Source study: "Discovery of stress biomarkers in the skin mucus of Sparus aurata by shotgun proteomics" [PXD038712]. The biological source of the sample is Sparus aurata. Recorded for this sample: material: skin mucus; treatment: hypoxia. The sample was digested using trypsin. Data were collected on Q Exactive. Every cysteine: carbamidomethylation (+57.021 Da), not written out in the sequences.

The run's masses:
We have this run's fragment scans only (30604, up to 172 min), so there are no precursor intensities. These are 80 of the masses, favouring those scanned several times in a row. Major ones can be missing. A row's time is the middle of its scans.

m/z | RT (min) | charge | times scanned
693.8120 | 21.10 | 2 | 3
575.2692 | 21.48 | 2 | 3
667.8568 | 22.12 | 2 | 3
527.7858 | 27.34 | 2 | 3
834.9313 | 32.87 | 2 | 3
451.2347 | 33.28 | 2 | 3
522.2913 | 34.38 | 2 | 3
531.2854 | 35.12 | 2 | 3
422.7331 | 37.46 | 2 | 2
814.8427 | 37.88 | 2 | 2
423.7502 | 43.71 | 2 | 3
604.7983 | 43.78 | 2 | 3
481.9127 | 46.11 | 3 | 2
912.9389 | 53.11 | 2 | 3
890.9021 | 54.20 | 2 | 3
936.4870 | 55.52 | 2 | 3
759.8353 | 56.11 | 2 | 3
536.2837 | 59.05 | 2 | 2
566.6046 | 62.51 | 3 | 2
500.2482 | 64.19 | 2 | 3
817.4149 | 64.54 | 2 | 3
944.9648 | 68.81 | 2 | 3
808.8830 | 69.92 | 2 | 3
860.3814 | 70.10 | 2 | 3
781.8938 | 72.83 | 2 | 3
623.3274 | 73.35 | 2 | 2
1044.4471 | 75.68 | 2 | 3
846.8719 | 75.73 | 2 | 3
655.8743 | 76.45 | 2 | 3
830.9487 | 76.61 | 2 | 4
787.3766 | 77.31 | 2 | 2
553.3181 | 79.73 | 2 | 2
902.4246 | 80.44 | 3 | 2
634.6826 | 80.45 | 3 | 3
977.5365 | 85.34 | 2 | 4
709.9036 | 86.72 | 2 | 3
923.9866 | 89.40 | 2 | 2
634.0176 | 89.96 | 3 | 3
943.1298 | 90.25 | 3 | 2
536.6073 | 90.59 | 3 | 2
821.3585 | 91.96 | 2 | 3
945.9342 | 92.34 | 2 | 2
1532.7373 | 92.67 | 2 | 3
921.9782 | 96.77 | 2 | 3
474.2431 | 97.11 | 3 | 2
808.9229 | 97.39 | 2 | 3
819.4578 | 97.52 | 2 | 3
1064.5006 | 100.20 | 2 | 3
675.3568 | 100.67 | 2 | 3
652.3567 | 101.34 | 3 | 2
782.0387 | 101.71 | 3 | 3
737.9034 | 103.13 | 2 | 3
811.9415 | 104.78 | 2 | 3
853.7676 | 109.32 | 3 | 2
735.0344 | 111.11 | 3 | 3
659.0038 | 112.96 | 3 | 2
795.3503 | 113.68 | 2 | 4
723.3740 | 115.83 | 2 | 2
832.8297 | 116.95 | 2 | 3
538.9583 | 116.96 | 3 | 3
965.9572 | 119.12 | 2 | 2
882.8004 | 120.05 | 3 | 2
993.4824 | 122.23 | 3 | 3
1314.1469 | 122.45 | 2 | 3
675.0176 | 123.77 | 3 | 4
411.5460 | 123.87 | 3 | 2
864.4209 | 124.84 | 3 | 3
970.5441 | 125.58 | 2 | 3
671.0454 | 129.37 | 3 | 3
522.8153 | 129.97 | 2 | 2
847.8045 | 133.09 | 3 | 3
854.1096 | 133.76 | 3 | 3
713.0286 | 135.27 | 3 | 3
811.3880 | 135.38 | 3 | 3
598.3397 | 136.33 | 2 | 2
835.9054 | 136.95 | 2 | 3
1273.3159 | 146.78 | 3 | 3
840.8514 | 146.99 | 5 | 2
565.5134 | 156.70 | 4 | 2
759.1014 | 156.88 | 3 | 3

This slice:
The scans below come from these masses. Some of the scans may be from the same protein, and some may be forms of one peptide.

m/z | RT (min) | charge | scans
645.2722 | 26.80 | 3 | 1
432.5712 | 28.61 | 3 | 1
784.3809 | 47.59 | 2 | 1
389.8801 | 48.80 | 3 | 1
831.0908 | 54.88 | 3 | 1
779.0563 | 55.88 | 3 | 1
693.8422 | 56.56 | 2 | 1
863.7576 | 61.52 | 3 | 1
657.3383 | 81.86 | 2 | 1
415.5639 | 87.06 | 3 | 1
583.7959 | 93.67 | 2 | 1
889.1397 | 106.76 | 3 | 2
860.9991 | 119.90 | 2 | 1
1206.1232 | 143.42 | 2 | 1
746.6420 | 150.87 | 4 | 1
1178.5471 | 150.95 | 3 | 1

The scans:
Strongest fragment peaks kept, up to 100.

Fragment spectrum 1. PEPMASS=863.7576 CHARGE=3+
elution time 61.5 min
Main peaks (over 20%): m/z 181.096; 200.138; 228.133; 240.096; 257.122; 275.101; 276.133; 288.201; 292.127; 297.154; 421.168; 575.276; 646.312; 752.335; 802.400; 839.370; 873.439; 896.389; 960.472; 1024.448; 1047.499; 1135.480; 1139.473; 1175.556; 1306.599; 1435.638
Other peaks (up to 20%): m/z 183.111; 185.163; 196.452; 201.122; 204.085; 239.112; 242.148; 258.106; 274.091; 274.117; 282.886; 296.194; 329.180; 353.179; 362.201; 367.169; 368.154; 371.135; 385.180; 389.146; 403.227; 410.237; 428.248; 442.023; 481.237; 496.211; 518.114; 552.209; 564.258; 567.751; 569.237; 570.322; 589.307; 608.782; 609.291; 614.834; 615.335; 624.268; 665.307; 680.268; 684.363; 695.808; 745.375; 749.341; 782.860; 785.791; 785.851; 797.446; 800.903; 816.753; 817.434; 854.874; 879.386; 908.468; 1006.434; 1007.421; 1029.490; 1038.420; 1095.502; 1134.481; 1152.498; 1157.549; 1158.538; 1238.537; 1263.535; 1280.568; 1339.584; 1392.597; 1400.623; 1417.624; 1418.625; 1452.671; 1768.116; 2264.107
Peak identities: 362.201 (y3+) | 564.258 (y5+) | 665.307 (y6+) | 752.335 (y7+) | 839.370 (y8+) | 896.389 (y9+) | 1024.448 (y10+) | 1152.498 (y11+) | 1280.568 (y12+) | 228.133 (b2+) | 428.248 (b4+) | 684.363 (b6+) | 797.446 (b7+) | 274.117 (y5-NH3++) | 1006.434 (y10-H2O+) | 1007.421 (y10-NH3+) | 1135.480 (y11-NH3+) | 567.751 (y11-H2O++) | 1263.535 (y12-NH3+) | 695.808 (y13-H2O++) | 297.154 (b3-H2O+) | 410.237 (b4-H2O+) | 200.138 (a2+) | 329.180 (internal-SLQ) | 385.180 (internal-QQQ)
ID: NLSLQQLQQQQQQQGSSTSDSQK (near certain, 99%)
From: Ubiquitin carboxyl-terminal hydrolase 47 (USP47, A0A671XKR2)
Apparently also in the isolation window: YQEMQSSAGVAGDDLR (2+, m/z 863.89): 288.201 (y2+) | 292.127 (b2+) | 403.227 (y3+) | 421.168 (b3+) | 552.209 (b4+) | 575.276 (y5+) | 646.312 (y6+) | 680.268 (b5+) | 745.375 (y7+) | 802.400 (y8+) | 873.439 (y9+) | 960.472 (y10+) | 1047.499 (y11+) | 1175.556 (y12+) | 1306.599 (y13+) | 1435.638 (y14+)

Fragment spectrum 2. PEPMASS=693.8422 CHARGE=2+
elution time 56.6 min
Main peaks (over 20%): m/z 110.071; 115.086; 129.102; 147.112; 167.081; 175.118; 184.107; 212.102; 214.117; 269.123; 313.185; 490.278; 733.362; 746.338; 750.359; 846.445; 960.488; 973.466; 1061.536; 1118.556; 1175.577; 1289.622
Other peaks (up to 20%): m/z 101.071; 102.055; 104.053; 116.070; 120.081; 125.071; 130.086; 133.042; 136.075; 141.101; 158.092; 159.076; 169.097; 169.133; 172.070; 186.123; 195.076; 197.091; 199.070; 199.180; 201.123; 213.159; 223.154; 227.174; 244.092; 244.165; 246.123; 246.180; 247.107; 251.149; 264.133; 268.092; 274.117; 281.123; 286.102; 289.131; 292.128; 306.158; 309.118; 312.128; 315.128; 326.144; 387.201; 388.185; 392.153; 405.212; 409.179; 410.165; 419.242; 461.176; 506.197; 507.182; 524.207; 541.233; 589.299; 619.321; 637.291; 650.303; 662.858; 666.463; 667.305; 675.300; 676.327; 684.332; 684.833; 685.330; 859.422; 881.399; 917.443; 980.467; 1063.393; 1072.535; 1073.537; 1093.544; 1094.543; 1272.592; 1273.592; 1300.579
Peak identities: 175.118 (y1+) | 306.158 (y2+) | 419.242 (y3+) | 490.278 (y4+) | 619.321 (y5+) | 733.362 (y6+) | 846.445 (y7+) | 960.488 (y8+) | 1061.536 (y9+) | 1118.556 (y10+) | 1175.577 (y11+) | 1289.622 (y12+) | 212.102 (b2+) | 269.123 (b3+) | 326.144 (b4+) | 541.233 (b6+) | 158.092 (y1-NH3+) | 289.131 (y2-NH3+) | 1272.592 (y12-NH3+) | 195.076 (b2-NH3+) | 309.118 (b4-NH3+) | 409.179 (b5-H2O+) | 410.165 (b5-NH3+) | 524.207 (b6-NH3+) | 637.291 (b7-NH3+) | 184.107 (a2+) | 684.833 (prec-H2O++) | 685.330 (prec-NH3++) | 159.076 (internal-GT) | 172.070 (internal-NG) | 244.092 (internal-NE) | 315.128 (internal-NEA) | 102.055 (immonium E) | 104.053 (immonium M) | 1273.592 (y12-NH3+ M+1)
ID: PNGGTNINEALMR (near certain, 99%)
From: Inter-alpha-trypsin inhibitor heavy chain 2 (ITIH2, A0A671XUQ4)

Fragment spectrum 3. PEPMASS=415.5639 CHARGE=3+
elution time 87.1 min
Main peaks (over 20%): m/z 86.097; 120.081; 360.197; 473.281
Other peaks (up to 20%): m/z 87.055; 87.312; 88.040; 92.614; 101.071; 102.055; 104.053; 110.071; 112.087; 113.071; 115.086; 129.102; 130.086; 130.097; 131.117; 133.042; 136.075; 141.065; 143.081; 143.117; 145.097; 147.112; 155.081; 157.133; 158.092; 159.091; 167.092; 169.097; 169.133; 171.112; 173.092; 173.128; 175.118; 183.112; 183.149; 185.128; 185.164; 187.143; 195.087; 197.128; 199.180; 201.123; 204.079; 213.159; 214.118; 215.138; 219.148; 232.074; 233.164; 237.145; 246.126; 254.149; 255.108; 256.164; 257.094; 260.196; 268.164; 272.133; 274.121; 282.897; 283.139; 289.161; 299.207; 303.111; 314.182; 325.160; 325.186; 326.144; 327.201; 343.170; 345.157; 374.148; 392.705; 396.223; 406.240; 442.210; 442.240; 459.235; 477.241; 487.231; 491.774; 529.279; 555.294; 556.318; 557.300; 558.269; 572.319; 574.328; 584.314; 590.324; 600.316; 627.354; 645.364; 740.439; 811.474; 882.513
Peak identities: 175.118 (y1+) | 289.161 (y2+) | 360.197 (y3+) | 473.281 (y4+) | 237.145 (y4++) | 574.328 (y5+) | 645.364 (y6+) | 274.121 (b2+) | 345.157 (b3+) | 487.231 (b5+) | 600.316 (b6+) | 158.092 (y1-NH3+) | 272.133 (y2-NH3+) | 343.170 (y3-NH3+) | 556.318 (y5-H2O+) | 557.300 (y5-NH3+) | 627.354 (y6-H2O+) | 314.182 (y6-H2O++) | 740.439 (y7-H2O+) | 811.474 (y8-H2O+) | 406.240 (y8-H2O++) | 882.513 (y9-H2O+) | 246.126 (a2+) | 459.235 (a5+) | 572.319 (a6+) | 115.086 (internal-AA-CO) | 143.081 (internal-AA) | 145.097 (internal-AT-CO) | 155.081 (internal-AT-H2O) | 157.133 (internal-AL-CO) | 173.092 (internal-AT) | 185.128 (internal-AL) | 187.143 (internal-TL-CO) | 197.128 (internal-TL-H2O) | 204.079 (internal-CA-CO) | 214.118 (internal-AAA) | 215.138 (internal-TL) | 232.074 (internal-CA) | 256.164 (internal-AAL) | 303.111 (internal-CAA) | 327.201 (internal-AAAL) | 374.148 (internal-CAAA) | 86.097 (immonium L/I) | 87.055 (immonium N) | 112.087 (immonium R-NH3) | 133.042 (immonium C(cam))
ID: LCAAALATLANR (near certain, 99%)
From: Phosphotransferase (LOC115594786, A0A671VCB1)

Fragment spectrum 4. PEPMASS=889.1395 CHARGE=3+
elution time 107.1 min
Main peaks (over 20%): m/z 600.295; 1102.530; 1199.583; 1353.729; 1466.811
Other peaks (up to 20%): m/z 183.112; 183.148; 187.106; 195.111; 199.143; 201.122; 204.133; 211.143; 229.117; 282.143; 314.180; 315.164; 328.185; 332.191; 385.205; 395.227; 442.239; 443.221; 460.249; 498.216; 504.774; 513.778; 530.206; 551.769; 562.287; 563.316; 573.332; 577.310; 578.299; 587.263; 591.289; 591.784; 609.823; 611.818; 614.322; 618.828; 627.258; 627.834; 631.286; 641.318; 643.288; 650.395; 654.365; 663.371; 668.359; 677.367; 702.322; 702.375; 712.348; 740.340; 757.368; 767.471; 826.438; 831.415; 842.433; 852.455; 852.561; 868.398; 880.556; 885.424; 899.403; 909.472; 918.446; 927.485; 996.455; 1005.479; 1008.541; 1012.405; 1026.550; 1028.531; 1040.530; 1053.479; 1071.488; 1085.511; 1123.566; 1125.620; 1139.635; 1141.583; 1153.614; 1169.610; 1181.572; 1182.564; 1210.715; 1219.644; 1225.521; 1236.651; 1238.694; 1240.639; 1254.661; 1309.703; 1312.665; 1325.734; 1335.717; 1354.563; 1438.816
Peak identities: 204.133 (y2+) | 332.191 (y3+) | 460.249 (y4+) | 573.332 (y5+) | 702.375 (y6+) | 831.415 (y7+) | 918.446 (y8+) | 1005.479 (y9+) | 1102.530 (y10+) | 551.769 (y10++) | 1199.583 (y11+) | 600.295 (y11++) | 1312.665 (y12+) | 1169.610 (y22++) | 229.117 (b2+) | 328.185 (b3+) | 385.205 (b4+) | 587.263 (b6+) | 842.433 (b8+) | 1040.530 (b10+) | 1153.614 (b11+) | 577.310 (b11++) | 1254.661 (b12+) | 627.834 (b12++) | 1353.729 (b13+) | 677.367 (b13++) | 1466.811 (b14+) | 187.106 (y2-NH3+) | 314.180 (y3-H2O+) | 315.164 (y3-NH3+) | 442.239 (y4-H2O+) | 443.221 (y4-NH3+) | 1085.511 (y10-NH3+) | 1181.572 (y11-H2O+) | 1182.564 (y11-NH3+) | 591.289 (y11-H2O++) | 591.784 (y11-NH3++) | 1236.651 (b12-H2O+) | 618.828 (b12-H2O++) | 1335.717 (b13-H2O+) | 668.359 (b13-H2O++) | 909.472 (b18-NH3++) | 201.122 (a2+) | 1125.620 (a11+) | 1325.734 (a13+) | 1438.816 (a14+) | 183.148 (internal-LP-CO) | 195.111 (internal-PP) | 211.143 (internal-LP) | 282.143 (internal-PPS) | 395.227 (internal-LPPS) | 498.216 (internal-PPSSE) | 530.206 (internal-PSSEE) | 627.258 (internal-PPSSEE) | 643.288 (internal-PSSEEL)
ID: LDVGSDVRPTLTVLPPSSEELQQGK (near certain, 99%)
From: Ig-like domain-containing protein (A0A671TI55)

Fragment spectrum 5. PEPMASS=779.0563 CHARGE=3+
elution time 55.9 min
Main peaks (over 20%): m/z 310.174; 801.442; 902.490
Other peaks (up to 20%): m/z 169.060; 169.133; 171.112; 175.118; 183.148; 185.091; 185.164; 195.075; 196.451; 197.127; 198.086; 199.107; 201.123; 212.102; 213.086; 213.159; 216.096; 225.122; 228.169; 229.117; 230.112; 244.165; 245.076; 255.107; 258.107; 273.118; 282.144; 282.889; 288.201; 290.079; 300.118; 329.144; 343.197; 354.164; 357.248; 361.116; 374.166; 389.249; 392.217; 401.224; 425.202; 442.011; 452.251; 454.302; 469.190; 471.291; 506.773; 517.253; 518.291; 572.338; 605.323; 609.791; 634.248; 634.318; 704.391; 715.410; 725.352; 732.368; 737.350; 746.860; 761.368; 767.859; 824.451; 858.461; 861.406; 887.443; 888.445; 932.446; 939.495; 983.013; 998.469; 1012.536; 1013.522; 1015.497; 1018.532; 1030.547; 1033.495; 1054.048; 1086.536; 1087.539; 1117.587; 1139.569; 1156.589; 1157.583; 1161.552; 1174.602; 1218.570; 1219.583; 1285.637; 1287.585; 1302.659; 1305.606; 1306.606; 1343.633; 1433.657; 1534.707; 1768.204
Peak identities: 175.118 (y1+) | 288.201 (y2+) | 389.249 (y3+) | 518.291 (y4+) | 605.323 (y5+) | 704.391 (y6+) | 801.442 (y7+) | 401.224 (y7++) | 902.490 (y8+) | 1030.547 (y9+) | 1117.587 (y10+) | 1174.602 (y11+) | 1302.659 (y12+) | 228.169 (b2+) | 471.291 (b5+) | 572.338 (b6+) | 732.368 (b7+) | 861.406 (b8+) | 932.446 (b9+) | 1033.495 (b10+) | 517.253 (b10++) | 1161.552 (b11+) | 1218.570 (b12+) | 609.791 (b12++) | 1305.606 (b13+) | 1433.657 (b14+) | 1534.707 (b15+) | 767.859 (b15++) | 392.217 (y7-H2O++) | 1012.536 (y9-H2O+) | 1013.522 (y9-NH3+) | 506.773 (y9-H2O++) | 1156.589 (y11-H2O+) | 1157.583 (y11-NH3+) | 1285.637 (y12-NH3+) | 1287.585 (b13-H2O+) | 169.133 (internal-PV-CO) | 171.112 (internal-TP-CO) | 197.127 (internal-PV) | 198.086 (internal-SQ-H2O) | 199.107 (internal-TP) | 201.123 (internal-VT) | 212.102 (internal-TQ-H2O) | 216.096 (internal-SQ) | 230.112 (internal-TQ) | 255.107 (internal-QGS-H2O) | 273.118 (internal-QGS) | 290.079 (internal-CE) | 343.197 (internal-VGSV) | 361.116 (internal-CEA) | 374.166 (internal-TQGS) | 1219.583 (b12+ M+1)
ID: KVGSVTCEATQGSQTPVSETLR (near certain, 99%)
From: Ig-like domain-containing protein (A0A671TI55)

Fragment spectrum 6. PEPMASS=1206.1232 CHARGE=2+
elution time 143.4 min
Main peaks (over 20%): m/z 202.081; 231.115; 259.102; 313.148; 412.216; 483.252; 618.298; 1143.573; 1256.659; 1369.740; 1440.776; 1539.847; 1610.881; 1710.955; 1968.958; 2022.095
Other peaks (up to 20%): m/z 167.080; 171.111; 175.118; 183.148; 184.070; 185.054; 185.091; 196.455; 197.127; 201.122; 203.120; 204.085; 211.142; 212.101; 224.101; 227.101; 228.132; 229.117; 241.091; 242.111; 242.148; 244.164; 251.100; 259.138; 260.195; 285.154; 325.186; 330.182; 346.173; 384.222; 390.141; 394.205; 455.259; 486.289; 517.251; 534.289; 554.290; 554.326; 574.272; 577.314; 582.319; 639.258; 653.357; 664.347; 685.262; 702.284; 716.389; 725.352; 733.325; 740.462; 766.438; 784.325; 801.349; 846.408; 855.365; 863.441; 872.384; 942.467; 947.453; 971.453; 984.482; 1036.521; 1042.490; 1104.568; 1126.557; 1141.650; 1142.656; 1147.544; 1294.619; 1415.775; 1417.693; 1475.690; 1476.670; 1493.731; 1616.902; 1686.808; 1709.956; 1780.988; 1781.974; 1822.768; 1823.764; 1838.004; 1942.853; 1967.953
Peak identities: 175.118 (y1+) | 517.251 (y4+) | 618.298 (y5+) | 733.325 (y6+) | 846.408 (y7+) | 947.453 (y8+) | 1143.573 (y10+) | 1256.659 (y11+) | 1369.740 (y12+) | 1440.776 (y13+) | 1539.847 (y14+) | 1610.881 (y15+) | 1709.956 (y16+) | 1780.988 (y17+) | 1838.004 (y18+) | 2022.095 (y20+) | 202.081 (b2+) | 259.102 (b3+) | 390.141 (b4+) | 702.284 (b8+) | 801.349 (b9+) | 872.384 (b10+) | 971.453 (b11+) | 1042.490 (b12+) | 1126.557 (y10-NH3+) | 184.070 (b2-H2O+) | 185.054 (b2-NH3+) | 241.091 (b3-H2O+) | 685.262 (b8-NH3+) | 784.325 (b9-NH3+) | 855.365 (b10-NH3+) | 167.080 (internal-PS-H2O) | 171.111 (internal-AV) | 183.148 (internal-LP-CO) | 185.091 (internal-PS) | 197.127 (internal-PV) | 201.122 (internal-VT) | 211.142 (internal-LP) | 224.101 (internal-PSG-H2O) | 228.132 (internal-GAV) | 229.117 (internal-LD) | 242.111 (internal-PSG) | 242.148 (internal-AVA) | 313.148 (internal-PSGA) | 412.216 (internal-PSGAV) | 483.252 (internal-PSGAVA) | 1710.955 (y16+ M+1)
ID: NSGMPSGAVAVAILPVTLDTPMNR (near certain, 99%)
From: Dihydropteridine reductase (QDPR, A0A671W1N9)

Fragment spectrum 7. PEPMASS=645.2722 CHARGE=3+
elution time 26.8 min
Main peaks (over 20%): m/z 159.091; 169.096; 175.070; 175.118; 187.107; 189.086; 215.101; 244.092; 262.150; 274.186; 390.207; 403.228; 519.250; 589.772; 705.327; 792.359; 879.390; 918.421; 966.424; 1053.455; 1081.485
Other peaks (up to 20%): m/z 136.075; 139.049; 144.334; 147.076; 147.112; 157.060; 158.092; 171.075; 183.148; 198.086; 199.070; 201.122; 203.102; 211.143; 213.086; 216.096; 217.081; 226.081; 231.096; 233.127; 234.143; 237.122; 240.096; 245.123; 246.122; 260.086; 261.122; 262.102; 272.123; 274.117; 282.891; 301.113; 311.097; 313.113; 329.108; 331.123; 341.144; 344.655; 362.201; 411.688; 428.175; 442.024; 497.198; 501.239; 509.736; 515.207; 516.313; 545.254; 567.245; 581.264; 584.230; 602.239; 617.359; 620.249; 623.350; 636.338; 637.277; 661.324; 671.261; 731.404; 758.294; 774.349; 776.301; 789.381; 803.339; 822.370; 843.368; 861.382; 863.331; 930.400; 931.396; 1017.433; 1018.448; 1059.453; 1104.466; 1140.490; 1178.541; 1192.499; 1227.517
Peak identities: 175.118 (y1+) | 262.150 (y2+) | 390.207 (y3+) | 519.250 (y4+) | 705.327 (y5+) | 792.359 (y6+) | 879.390 (y7+) | 966.424 (y8+) | 1053.455 (y9+) | 1140.490 (y10+) | 1227.517 (y11+) | 215.101 (b2+) | 272.123 (b3+) | 620.249 (b7+) | 158.092 (y1-NH3+) | 245.123 (y2-NH3+) | 501.239 (y4-H2O+) | 344.655 (y5-NH3++) | 774.349 (y6-H2O+) | 861.382 (y7-H2O+) | 341.144 (b4-H2O+) | 428.175 (b5-H2O+) | 515.207 (b6-H2O+) | 602.239 (b7-H2O+) | 776.301 (b9-H2O+) | 863.331 (b10-H2O+) | 187.107 (a2+) | 147.076 (internal-SS-CO) | 157.060 (internal-SS-H2O) | 175.070 (internal-SS) | 198.086 (internal-QS-H2O) | 216.096 (internal-QS) | 244.092 (internal-SSS-H2O) | 246.122 (internal-SW-CO) | 260.086 (internal-DGS) | 262.102 (internal-SSS) | 274.117 (internal-SW) | 159.091 (immonium W)
ID: VDGSSSSSSSSSSSWEQSR (near certain, 99%)
From: a variant or close relative of Ig-like domain-containing protein (A0A671TI55)
Apparently also in the isolation window: TEQQM[+15.9949]MYAGSK (2+, m/z 645.28): 147.112 (y1+) | 231.096 (b2+) | 234.143 (y2+) | 362.201 (y4+) | 803.339 (y7+) | 931.396 (y8+) | 1059.453 (y9+)

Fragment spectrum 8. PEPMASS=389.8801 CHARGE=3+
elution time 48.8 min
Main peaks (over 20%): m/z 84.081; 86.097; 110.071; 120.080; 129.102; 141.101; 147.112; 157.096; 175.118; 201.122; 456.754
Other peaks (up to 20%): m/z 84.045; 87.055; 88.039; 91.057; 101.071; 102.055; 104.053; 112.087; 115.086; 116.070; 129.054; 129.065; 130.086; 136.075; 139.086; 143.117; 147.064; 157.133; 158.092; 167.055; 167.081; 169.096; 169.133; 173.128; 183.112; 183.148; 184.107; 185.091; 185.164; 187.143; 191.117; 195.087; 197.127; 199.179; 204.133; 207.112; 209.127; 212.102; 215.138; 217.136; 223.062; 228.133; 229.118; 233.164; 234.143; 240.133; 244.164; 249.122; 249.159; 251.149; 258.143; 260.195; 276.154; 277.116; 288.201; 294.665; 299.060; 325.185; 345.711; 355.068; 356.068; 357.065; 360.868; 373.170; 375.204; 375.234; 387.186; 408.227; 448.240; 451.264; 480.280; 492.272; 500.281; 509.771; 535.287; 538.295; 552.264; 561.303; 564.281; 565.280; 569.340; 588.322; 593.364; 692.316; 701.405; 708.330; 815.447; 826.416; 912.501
Peak identities: 175.118 (y1+) | 288.201 (y2+) | 451.264 (y3+) | 588.322 (y4+) | 294.665 (y4++) | 701.405 (y5+) | 815.447 (y6+) | 408.227 (y6++) | 912.501 (y7+) | 456.754 (y7++) | 492.272 (y8++) | 360.868 (y9+++) | 185.091 (b2+) | 158.092 (y1-NH3+) | 448.240 (y7-NH3++) | 167.081 (b2-H2O+) | 157.096 (a2+) | 228.133 (a3+) | 325.185 (internal-PNL) | 86.097 (immonium L/I) | 87.055 (immonium N) | 110.071 (immonium H) | 112.087 (immonium R-NH3) | 136.075 (immonium Y)
ID: SPAPNLHYLR (near certain, 99%)
From: Zgc:152891 (zgc:152891, A0A671UZ76)

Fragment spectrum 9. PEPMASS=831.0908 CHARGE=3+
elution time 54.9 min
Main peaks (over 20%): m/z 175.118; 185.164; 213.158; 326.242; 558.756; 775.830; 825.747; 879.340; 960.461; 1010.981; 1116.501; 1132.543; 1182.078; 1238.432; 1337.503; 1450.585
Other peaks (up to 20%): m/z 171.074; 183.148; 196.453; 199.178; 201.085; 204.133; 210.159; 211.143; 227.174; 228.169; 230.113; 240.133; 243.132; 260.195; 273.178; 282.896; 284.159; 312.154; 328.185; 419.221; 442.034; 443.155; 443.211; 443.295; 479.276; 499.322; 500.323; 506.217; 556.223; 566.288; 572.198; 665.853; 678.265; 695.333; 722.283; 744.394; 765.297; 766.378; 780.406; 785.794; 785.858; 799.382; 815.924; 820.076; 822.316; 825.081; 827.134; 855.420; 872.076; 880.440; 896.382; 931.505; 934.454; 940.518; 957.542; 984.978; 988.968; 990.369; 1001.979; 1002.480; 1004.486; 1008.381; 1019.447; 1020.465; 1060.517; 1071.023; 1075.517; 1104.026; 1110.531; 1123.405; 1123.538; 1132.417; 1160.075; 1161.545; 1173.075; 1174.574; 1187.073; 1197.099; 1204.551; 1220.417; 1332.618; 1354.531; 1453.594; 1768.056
Against scan 5, the neutral mass is about 156.10 Da heavier. Recurring here: that scan's b2+, b11+ and y1+. Shifted by that mass, divided by the ion's charge: scan 5's y7+ to 957.542 (y8+ here), y7++ to 479.276 (y8++ here).
Peak identities: 175.118 (y1+) | 273.178 (y4++) | 957.542 (y8+) | 479.276 (y8++) | 665.853 (y12++) | 780.406 (y14++) | 815.924 (y15++) | 880.440 (y16++) | 960.461 (y17++) | 1010.981 (y18++) | 1060.517 (y19++) | 1104.026 (y20++) | 1132.543 (y21++) | 1182.078 (y22++) | 228.169 (b2+) | 1161.545 (b11+) | 744.394 (y6-NH3+) | 940.518 (y8-NH3+) | 1001.979 (y18-H2O++) | 1123.538 (y21-H2O++) | 1173.075 (y22-H2O++) | 210.159 (b2-H2O+) | 211.143 (b2-NH3+) | 825.081 (prec-H2O+++) | 284.159 (internal-PVS) | 1002.480 (y18-H2O++ M+1)
ID: KVGSVTCEATQGSQTPVSETLRR (near certain, 99%)
From: Ig-like domain-containing protein (A0A671TI55)

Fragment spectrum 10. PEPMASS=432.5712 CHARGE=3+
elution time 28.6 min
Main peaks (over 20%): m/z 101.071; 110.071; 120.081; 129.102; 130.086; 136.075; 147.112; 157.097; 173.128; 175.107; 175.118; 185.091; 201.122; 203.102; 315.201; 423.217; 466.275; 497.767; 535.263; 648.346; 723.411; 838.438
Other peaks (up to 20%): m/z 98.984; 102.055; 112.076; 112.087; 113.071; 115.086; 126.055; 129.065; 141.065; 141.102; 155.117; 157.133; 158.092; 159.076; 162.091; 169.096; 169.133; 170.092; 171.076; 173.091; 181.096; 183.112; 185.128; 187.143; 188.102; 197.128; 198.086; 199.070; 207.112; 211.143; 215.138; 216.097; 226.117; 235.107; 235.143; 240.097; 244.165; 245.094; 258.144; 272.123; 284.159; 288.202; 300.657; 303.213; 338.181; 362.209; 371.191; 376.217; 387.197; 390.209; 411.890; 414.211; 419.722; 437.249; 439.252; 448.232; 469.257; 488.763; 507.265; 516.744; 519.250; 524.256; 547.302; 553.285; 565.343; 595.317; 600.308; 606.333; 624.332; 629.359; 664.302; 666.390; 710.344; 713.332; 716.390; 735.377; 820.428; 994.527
Peak identities: 147.112 (y1+) | 303.213 (y2+) | 466.275 (y3+) | 565.343 (y4+) | 666.390 (y5+) | 723.411 (y6+) | 362.209 (y6++) | 838.438 (y7+) | 419.722 (y7++) | 469.257 (y8++) | 994.527 (y9+) | 497.767 (y9++) | 547.302 (y10++) | 203.102 (b2+) | 129.102 (y1-H2O+) | 130.086 (y1-NH3+) | 820.428 (y7-H2O+) | 488.763 (y9-H2O++) | 185.091 (b2-H2O+) | 284.159 (b3-H2O+) | 175.107 (a2+) | 648.346 (prec++) | 258.144 (internal-TVG) | 272.123 (internal-GVD) | 371.191 (internal-VGVD) | 112.087 (immonium R-NH3) | 136.075 (immonium Y)
ID: TTVGVDGTVYRK (near certain, 99%)
From: Phosphotransferase (LOC115594786, A0A671VCB1)

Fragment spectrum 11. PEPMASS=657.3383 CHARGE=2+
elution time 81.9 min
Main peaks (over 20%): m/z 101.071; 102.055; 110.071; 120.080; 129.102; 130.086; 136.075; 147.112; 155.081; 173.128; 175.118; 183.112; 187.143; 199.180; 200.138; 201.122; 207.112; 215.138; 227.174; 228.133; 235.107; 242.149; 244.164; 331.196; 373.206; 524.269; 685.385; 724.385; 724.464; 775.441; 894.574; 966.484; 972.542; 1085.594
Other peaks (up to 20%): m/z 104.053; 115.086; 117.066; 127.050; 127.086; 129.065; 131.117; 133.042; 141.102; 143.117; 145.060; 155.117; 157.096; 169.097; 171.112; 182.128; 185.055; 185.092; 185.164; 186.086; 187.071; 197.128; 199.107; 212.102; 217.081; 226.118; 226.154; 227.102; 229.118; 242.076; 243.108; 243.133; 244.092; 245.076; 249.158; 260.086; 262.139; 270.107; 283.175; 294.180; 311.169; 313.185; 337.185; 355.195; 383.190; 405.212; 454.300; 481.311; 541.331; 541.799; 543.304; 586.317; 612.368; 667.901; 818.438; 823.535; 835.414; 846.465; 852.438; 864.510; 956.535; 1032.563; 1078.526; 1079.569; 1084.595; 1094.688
Peak identities: 147.112 (y1+) | 294.180 (y2+) | 524.269 (y4+) | 724.385 (y6+) | 852.438 (y7+) | 966.484 (y8+) | 1079.569 (y9+) | 235.107 (b2+) | 129.102 (y1-H2O+) | 130.086 (y1-NH3+) | 405.212 (y3-H2O+) | 835.414 (y7-NH3+) | 207.112 (a2+) | 101.071 (immonium Q) | 102.055 (immonium E) | 120.080 (immonium F) | 136.075 (immonium Y)
ID: AYLNQSITEFK (near certain, 99%)
From: Ubiquitin carboxyl-terminal hydrolase 47 (USP47, A0A671XKR2)
Apparently also in the isolation window: GSDECSIESIAVAAKPIPK (3+, m/z 658.01): 145.060 (b2+) | 244.164 (y2+) | 260.086 (b3+) | 454.300 (y4+) | 724.464 (y7+) | 823.535 (y8+) | 894.574 (y9+) | 1094.688 (y11+)

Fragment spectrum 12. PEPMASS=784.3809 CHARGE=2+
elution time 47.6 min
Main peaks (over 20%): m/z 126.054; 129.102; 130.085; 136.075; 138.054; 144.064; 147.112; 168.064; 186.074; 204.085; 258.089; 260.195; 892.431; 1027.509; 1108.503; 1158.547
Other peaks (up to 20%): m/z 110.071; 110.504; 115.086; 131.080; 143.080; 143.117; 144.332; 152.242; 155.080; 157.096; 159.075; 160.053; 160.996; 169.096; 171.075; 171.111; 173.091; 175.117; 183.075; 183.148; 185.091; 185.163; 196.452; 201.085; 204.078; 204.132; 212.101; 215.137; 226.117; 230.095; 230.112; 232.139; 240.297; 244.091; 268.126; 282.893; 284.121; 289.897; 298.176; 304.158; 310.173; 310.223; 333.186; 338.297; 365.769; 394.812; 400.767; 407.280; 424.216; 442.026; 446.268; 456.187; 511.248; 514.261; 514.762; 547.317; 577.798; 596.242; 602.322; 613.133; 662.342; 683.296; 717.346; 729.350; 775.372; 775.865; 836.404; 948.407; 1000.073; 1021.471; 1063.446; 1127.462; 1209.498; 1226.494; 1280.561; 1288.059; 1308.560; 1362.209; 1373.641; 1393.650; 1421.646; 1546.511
Peak identities: 175.117 (y1+) | 232.139 (y2+) | 333.186 (y3+) | 446.268 (y4+) | 547.317 (y5+) | 662.342 (y6+) | 892.431 (y8+) | 1021.471 (y9+) | 1108.503 (y10+) | 171.111 (b2+) | 143.117 (a2+) | 775.372 (prec-H2O++) | 775.865 (prec-NH3++)
ID: GLSTTSETEDTITGR (very likely, 90%)
From: Shroom family member 2 (SHROOM2, A0A671WB49)

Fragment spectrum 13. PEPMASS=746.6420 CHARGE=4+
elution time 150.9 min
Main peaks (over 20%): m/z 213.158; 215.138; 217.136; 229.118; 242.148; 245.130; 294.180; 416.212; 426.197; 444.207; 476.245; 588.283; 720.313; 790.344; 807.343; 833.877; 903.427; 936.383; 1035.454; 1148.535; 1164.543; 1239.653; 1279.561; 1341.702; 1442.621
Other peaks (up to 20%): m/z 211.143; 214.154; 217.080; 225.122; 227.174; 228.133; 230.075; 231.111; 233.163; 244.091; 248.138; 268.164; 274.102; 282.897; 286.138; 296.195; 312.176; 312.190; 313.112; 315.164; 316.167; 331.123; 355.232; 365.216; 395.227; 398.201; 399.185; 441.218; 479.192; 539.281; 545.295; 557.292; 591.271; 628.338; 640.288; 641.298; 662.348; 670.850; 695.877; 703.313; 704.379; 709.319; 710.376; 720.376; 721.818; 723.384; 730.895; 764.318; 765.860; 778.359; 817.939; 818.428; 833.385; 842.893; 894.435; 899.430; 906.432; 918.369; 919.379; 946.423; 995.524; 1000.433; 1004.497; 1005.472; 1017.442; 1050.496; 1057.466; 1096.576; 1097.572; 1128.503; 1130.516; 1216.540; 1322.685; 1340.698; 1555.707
Peak identities: 476.245 (y4+) | 591.271 (y5+) | 720.313 (y6+) | 807.343 (y7+) | 936.383 (y8+) | 1035.454 (y9+) | 1148.535 (y10+) | 245.130 (b2+) | 316.167 (b3+) | 1239.653 (b11+) | 1340.698 (b12+) | 670.850 (b12++) | 918.369 (y8-H2O+) | 1017.442 (y9-H2O+) | 1130.516 (y10-H2O+) | 1322.685 (b12-H2O+) | 710.376 (b13-H2O++) | 217.136 (a2+) | 294.180 (internal-TPL-H2O) | 312.190 (internal-TPL) | 355.232 (internal-ALAV) | 919.379 (y8-H2O+ M+1) | 1341.702 (b12+ M+1)
ID: IMALAVEHQFVTPLTALLVESEDATER (very likely, 90%)
From: Inter-alpha-trypsin inhibitor heavy chain 2 (ITIH2, A0A671XUQ4)
Apparently also in the isolation window: TGDGLIQLYDNFLSDFEHR (3+, m/z 747.36): 274.102 (b3+) | 312.176 (y2+) | 331.123 (b4+) | 441.218 (y3+) | 444.207 (b5+) | 557.292 (b6+) | 588.283 (y4+) | 703.313 (y5+) | 790.344 (y6+) | 903.427 (y7+) | 1050.496 (y8+) | 1164.543 (y9+) | 1279.561 (y10+) | 1442.621 (y11+) | 1555.707 (y12+)

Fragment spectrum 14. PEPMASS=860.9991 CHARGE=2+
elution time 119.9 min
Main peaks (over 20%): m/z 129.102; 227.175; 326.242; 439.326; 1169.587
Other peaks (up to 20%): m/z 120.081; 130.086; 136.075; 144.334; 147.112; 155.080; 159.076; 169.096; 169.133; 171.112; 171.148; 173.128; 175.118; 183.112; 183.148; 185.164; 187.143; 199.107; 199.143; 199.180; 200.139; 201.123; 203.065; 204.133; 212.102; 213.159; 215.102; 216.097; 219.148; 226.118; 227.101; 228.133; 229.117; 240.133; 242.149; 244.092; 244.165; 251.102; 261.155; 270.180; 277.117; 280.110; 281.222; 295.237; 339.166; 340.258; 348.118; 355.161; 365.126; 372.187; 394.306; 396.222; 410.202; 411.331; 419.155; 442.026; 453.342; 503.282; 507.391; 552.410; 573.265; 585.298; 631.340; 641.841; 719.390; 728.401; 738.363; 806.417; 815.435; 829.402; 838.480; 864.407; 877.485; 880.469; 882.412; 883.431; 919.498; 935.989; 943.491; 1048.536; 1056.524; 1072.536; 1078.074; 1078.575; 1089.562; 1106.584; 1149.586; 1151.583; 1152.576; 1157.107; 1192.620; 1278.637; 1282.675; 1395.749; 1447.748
Peak identities: 175.118 (y1+) | 728.401 (y7+) | 815.435 (y8+) | 943.491 (y9+) | 1072.536 (y10+) | 1169.587 (y11+) | 585.298 (y11++) | 1282.675 (y12+) | 641.841 (y12++) | 1395.749 (y13+) | 227.175 (b2+) | 326.242 (b3+) | 439.326 (b4+) | 552.410 (b5+) | 1151.583 (y11-H2O+) | 199.180 (a2+) | 411.331 (a4+) | 355.161 (internal-PEQ)
ID: LLVLLPEQSPGTLANR (near certain, 99%)
From: Ubiquitin carboxyl-terminal hydrolase 47 (USP47, A0A671XKR2)

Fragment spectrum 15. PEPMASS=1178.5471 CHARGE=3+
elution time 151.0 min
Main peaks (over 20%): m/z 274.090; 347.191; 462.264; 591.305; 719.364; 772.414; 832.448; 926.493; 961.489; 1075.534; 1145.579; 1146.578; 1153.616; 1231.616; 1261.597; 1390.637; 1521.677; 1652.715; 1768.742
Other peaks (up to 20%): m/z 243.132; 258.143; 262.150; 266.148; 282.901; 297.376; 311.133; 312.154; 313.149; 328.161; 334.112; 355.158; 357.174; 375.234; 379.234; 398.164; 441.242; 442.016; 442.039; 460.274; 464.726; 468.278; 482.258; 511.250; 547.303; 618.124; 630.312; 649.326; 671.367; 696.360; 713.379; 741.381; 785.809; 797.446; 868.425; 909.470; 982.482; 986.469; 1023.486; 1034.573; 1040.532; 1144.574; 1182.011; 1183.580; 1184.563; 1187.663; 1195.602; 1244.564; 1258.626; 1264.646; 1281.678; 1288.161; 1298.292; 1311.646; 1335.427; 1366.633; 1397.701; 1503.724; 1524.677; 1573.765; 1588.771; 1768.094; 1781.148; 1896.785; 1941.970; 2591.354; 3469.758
Peak identities: 262.150 (y2+) | 375.234 (y3+) | 462.264 (y4+) | 591.305 (y5+) | 719.364 (y6+) | 832.448 (y7+) | 961.489 (y8+) | 1075.534 (y9+) | 1146.578 (y10+) | 1261.597 (y11+) | 1390.637 (y12+) | 1521.677 (y13+) | 1652.715 (y14+) | 1896.785 (y16+) | 328.161 (b3+) | 441.242 (b4+) | 797.446 (b7+) | 926.493 (b8+) | 1040.532 (b9+) | 1153.616 (b10+) | 1281.678 (b11+) | 1244.564 (y11-NH3+) | 1182.011 (y20-H2O++) | 311.133 (b3-NH3+) | 909.470 (b8-NH3+) | 1264.646 (b11-NH3+) | 243.132 (internal-IE) | 357.174 (internal-IEN)
ID: NVNIDKIENIQDQLEDMMEDANEIQESLSR (near certain, 99%)
From: Charged multivesicular body protein 5 (CHMP5, A0A671TTD7)

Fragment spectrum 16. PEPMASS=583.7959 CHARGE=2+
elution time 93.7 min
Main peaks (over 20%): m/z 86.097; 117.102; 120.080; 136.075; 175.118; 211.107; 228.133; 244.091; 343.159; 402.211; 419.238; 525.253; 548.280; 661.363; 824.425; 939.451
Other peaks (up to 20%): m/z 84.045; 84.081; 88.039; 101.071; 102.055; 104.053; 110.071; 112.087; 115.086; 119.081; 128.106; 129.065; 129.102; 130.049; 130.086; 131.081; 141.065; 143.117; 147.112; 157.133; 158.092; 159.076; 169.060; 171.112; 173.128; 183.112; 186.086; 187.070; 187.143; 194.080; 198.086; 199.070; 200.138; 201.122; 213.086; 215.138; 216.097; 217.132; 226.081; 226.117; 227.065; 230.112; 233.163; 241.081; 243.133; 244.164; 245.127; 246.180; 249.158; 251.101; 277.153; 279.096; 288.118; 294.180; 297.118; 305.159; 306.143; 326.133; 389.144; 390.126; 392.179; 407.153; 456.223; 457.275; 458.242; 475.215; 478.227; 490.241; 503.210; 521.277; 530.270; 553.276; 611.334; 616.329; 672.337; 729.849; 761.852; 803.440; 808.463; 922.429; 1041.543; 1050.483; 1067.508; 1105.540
Peak identities: 175.118 (y1+) | 419.238 (y3+) | 548.280 (y4+) | 661.363 (y5+) | 824.425 (y6+) | 939.451 (y7+) | 1067.508 (y8+) | 228.133 (b2+) | 343.159 (b3+) | 158.092 (y1-NH3+) | 305.159 (y2-NH3+) | 402.211 (y3-NH3+) | 530.270 (y4-H2O+) | 922.429 (y7-NH3+) | 1050.483 (y8-NH3+) | 525.253 (y8-H2O++) | 211.107 (b2-NH3+) | 326.133 (b3-NH3+) | 200.138 (a2+) | 215.138 (internal-LE-CO) | 216.097 (internal-QD-CO) | 217.132 (internal-PF-CO) | 243.133 (internal-LE) | 244.091 (internal-QD) | 245.127 (internal-PF) | 249.158 (internal-YL-CO) | 251.101 (internal-DY-CO) | 277.153 (internal-YL) | 279.096 (internal-DY) | 392.179 (internal-DYL) | 407.153 (internal-QDY) | 84.045 (immonium E-H2O) | 86.097 (immonium L/I) | 88.039 (immonium D) | 101.071 (immonium Q) | 102.055 (immonium E) | 112.087 (immonium R-NH3) | 120.080 (immonium F) | 136.075 (immonium Y)
ID: VQDYLEPFR (near certain, 99%)
From: Phosphotransferase (LOC115594786, A0A671VCB1)

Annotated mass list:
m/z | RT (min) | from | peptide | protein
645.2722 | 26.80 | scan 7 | VDGSSSSSSSSSSSWEQSR | a variant or close relative of Ig-like domain-containing protein (A0A671TI55)
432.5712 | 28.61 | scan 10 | TTVGVDGTVYRK | Phosphotransferase (A0A671VCB1)
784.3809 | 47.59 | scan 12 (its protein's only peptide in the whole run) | GLSTTSETEDTITGR | SHROOM2 (rests on one peptide)
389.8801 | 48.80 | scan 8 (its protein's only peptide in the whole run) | SPAPNLHYLR | Zgc:152891 (A0A671UZ76) (rests on one peptide)
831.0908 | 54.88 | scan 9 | KVGSVTCEATQGSQTPVSETLRR | Ig-like domain-containing protein (A0A671TI55)
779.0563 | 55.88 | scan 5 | KVGSVTCEATQGSQTPVSETLR | Ig-like domain-containing protein (A0A671TI55)
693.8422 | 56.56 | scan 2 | PNGGTNINEALMR | ITIH2
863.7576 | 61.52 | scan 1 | NLSLQQLQQQQQQQGSSTSDSQK | USP47
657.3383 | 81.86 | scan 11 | AYLNQSITEFK | USP47
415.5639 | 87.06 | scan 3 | LCAAALATLANR | Phosphotransferase (A0A671VCB1)
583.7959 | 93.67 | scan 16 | VQDYLEPFR | Phosphotransferase (A0A671VCB1)
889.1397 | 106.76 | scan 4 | LDVGSDVRPTLTVLPPSSEELQQGK | Ig-like domain-containing protein (A0A671TI55)
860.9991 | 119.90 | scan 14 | LLVLLPEQSPGTLANR | USP47
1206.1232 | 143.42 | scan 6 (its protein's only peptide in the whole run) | NSGMPSGAVAVAILPVTLDTPMNR | QDPR (rests on one peptide)
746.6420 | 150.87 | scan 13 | IMALAVEHQFVTPLTALLVESEDATER | ITIH2
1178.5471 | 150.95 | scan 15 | NVNIDKIENIQDQLEDMMEDANEIQESLSR | CHMP5

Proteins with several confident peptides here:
- Scans 1, 11 and 14: 3 peptides of Ubiquitin carboxyl-terminal hydrolase 47 (USP47, A0A671XKR2). These scans cover residues 737-747, 836-851 and 888-910 of its 1401 residues.
- Scans 2 and 13: 2 peptides of Inter-alpha-trypsin inhibitor heavy chain 2 (ITIH2, A0A671XUQ4). These scans cover residues 375-387 and 605-631 of its 948 residues.
- Scans 3, 10 and 16: 3 peptides of Phosphotransferase (LOC115594786, A0A671VCB1). These scans cover residues 36-44, 378-389 and 401-412 of its 482 residues.
- Scans 4, 5, 7 and 9: 4 peptides of Ig-like domain-containing protein (A0A671TI55) or of its close relatives.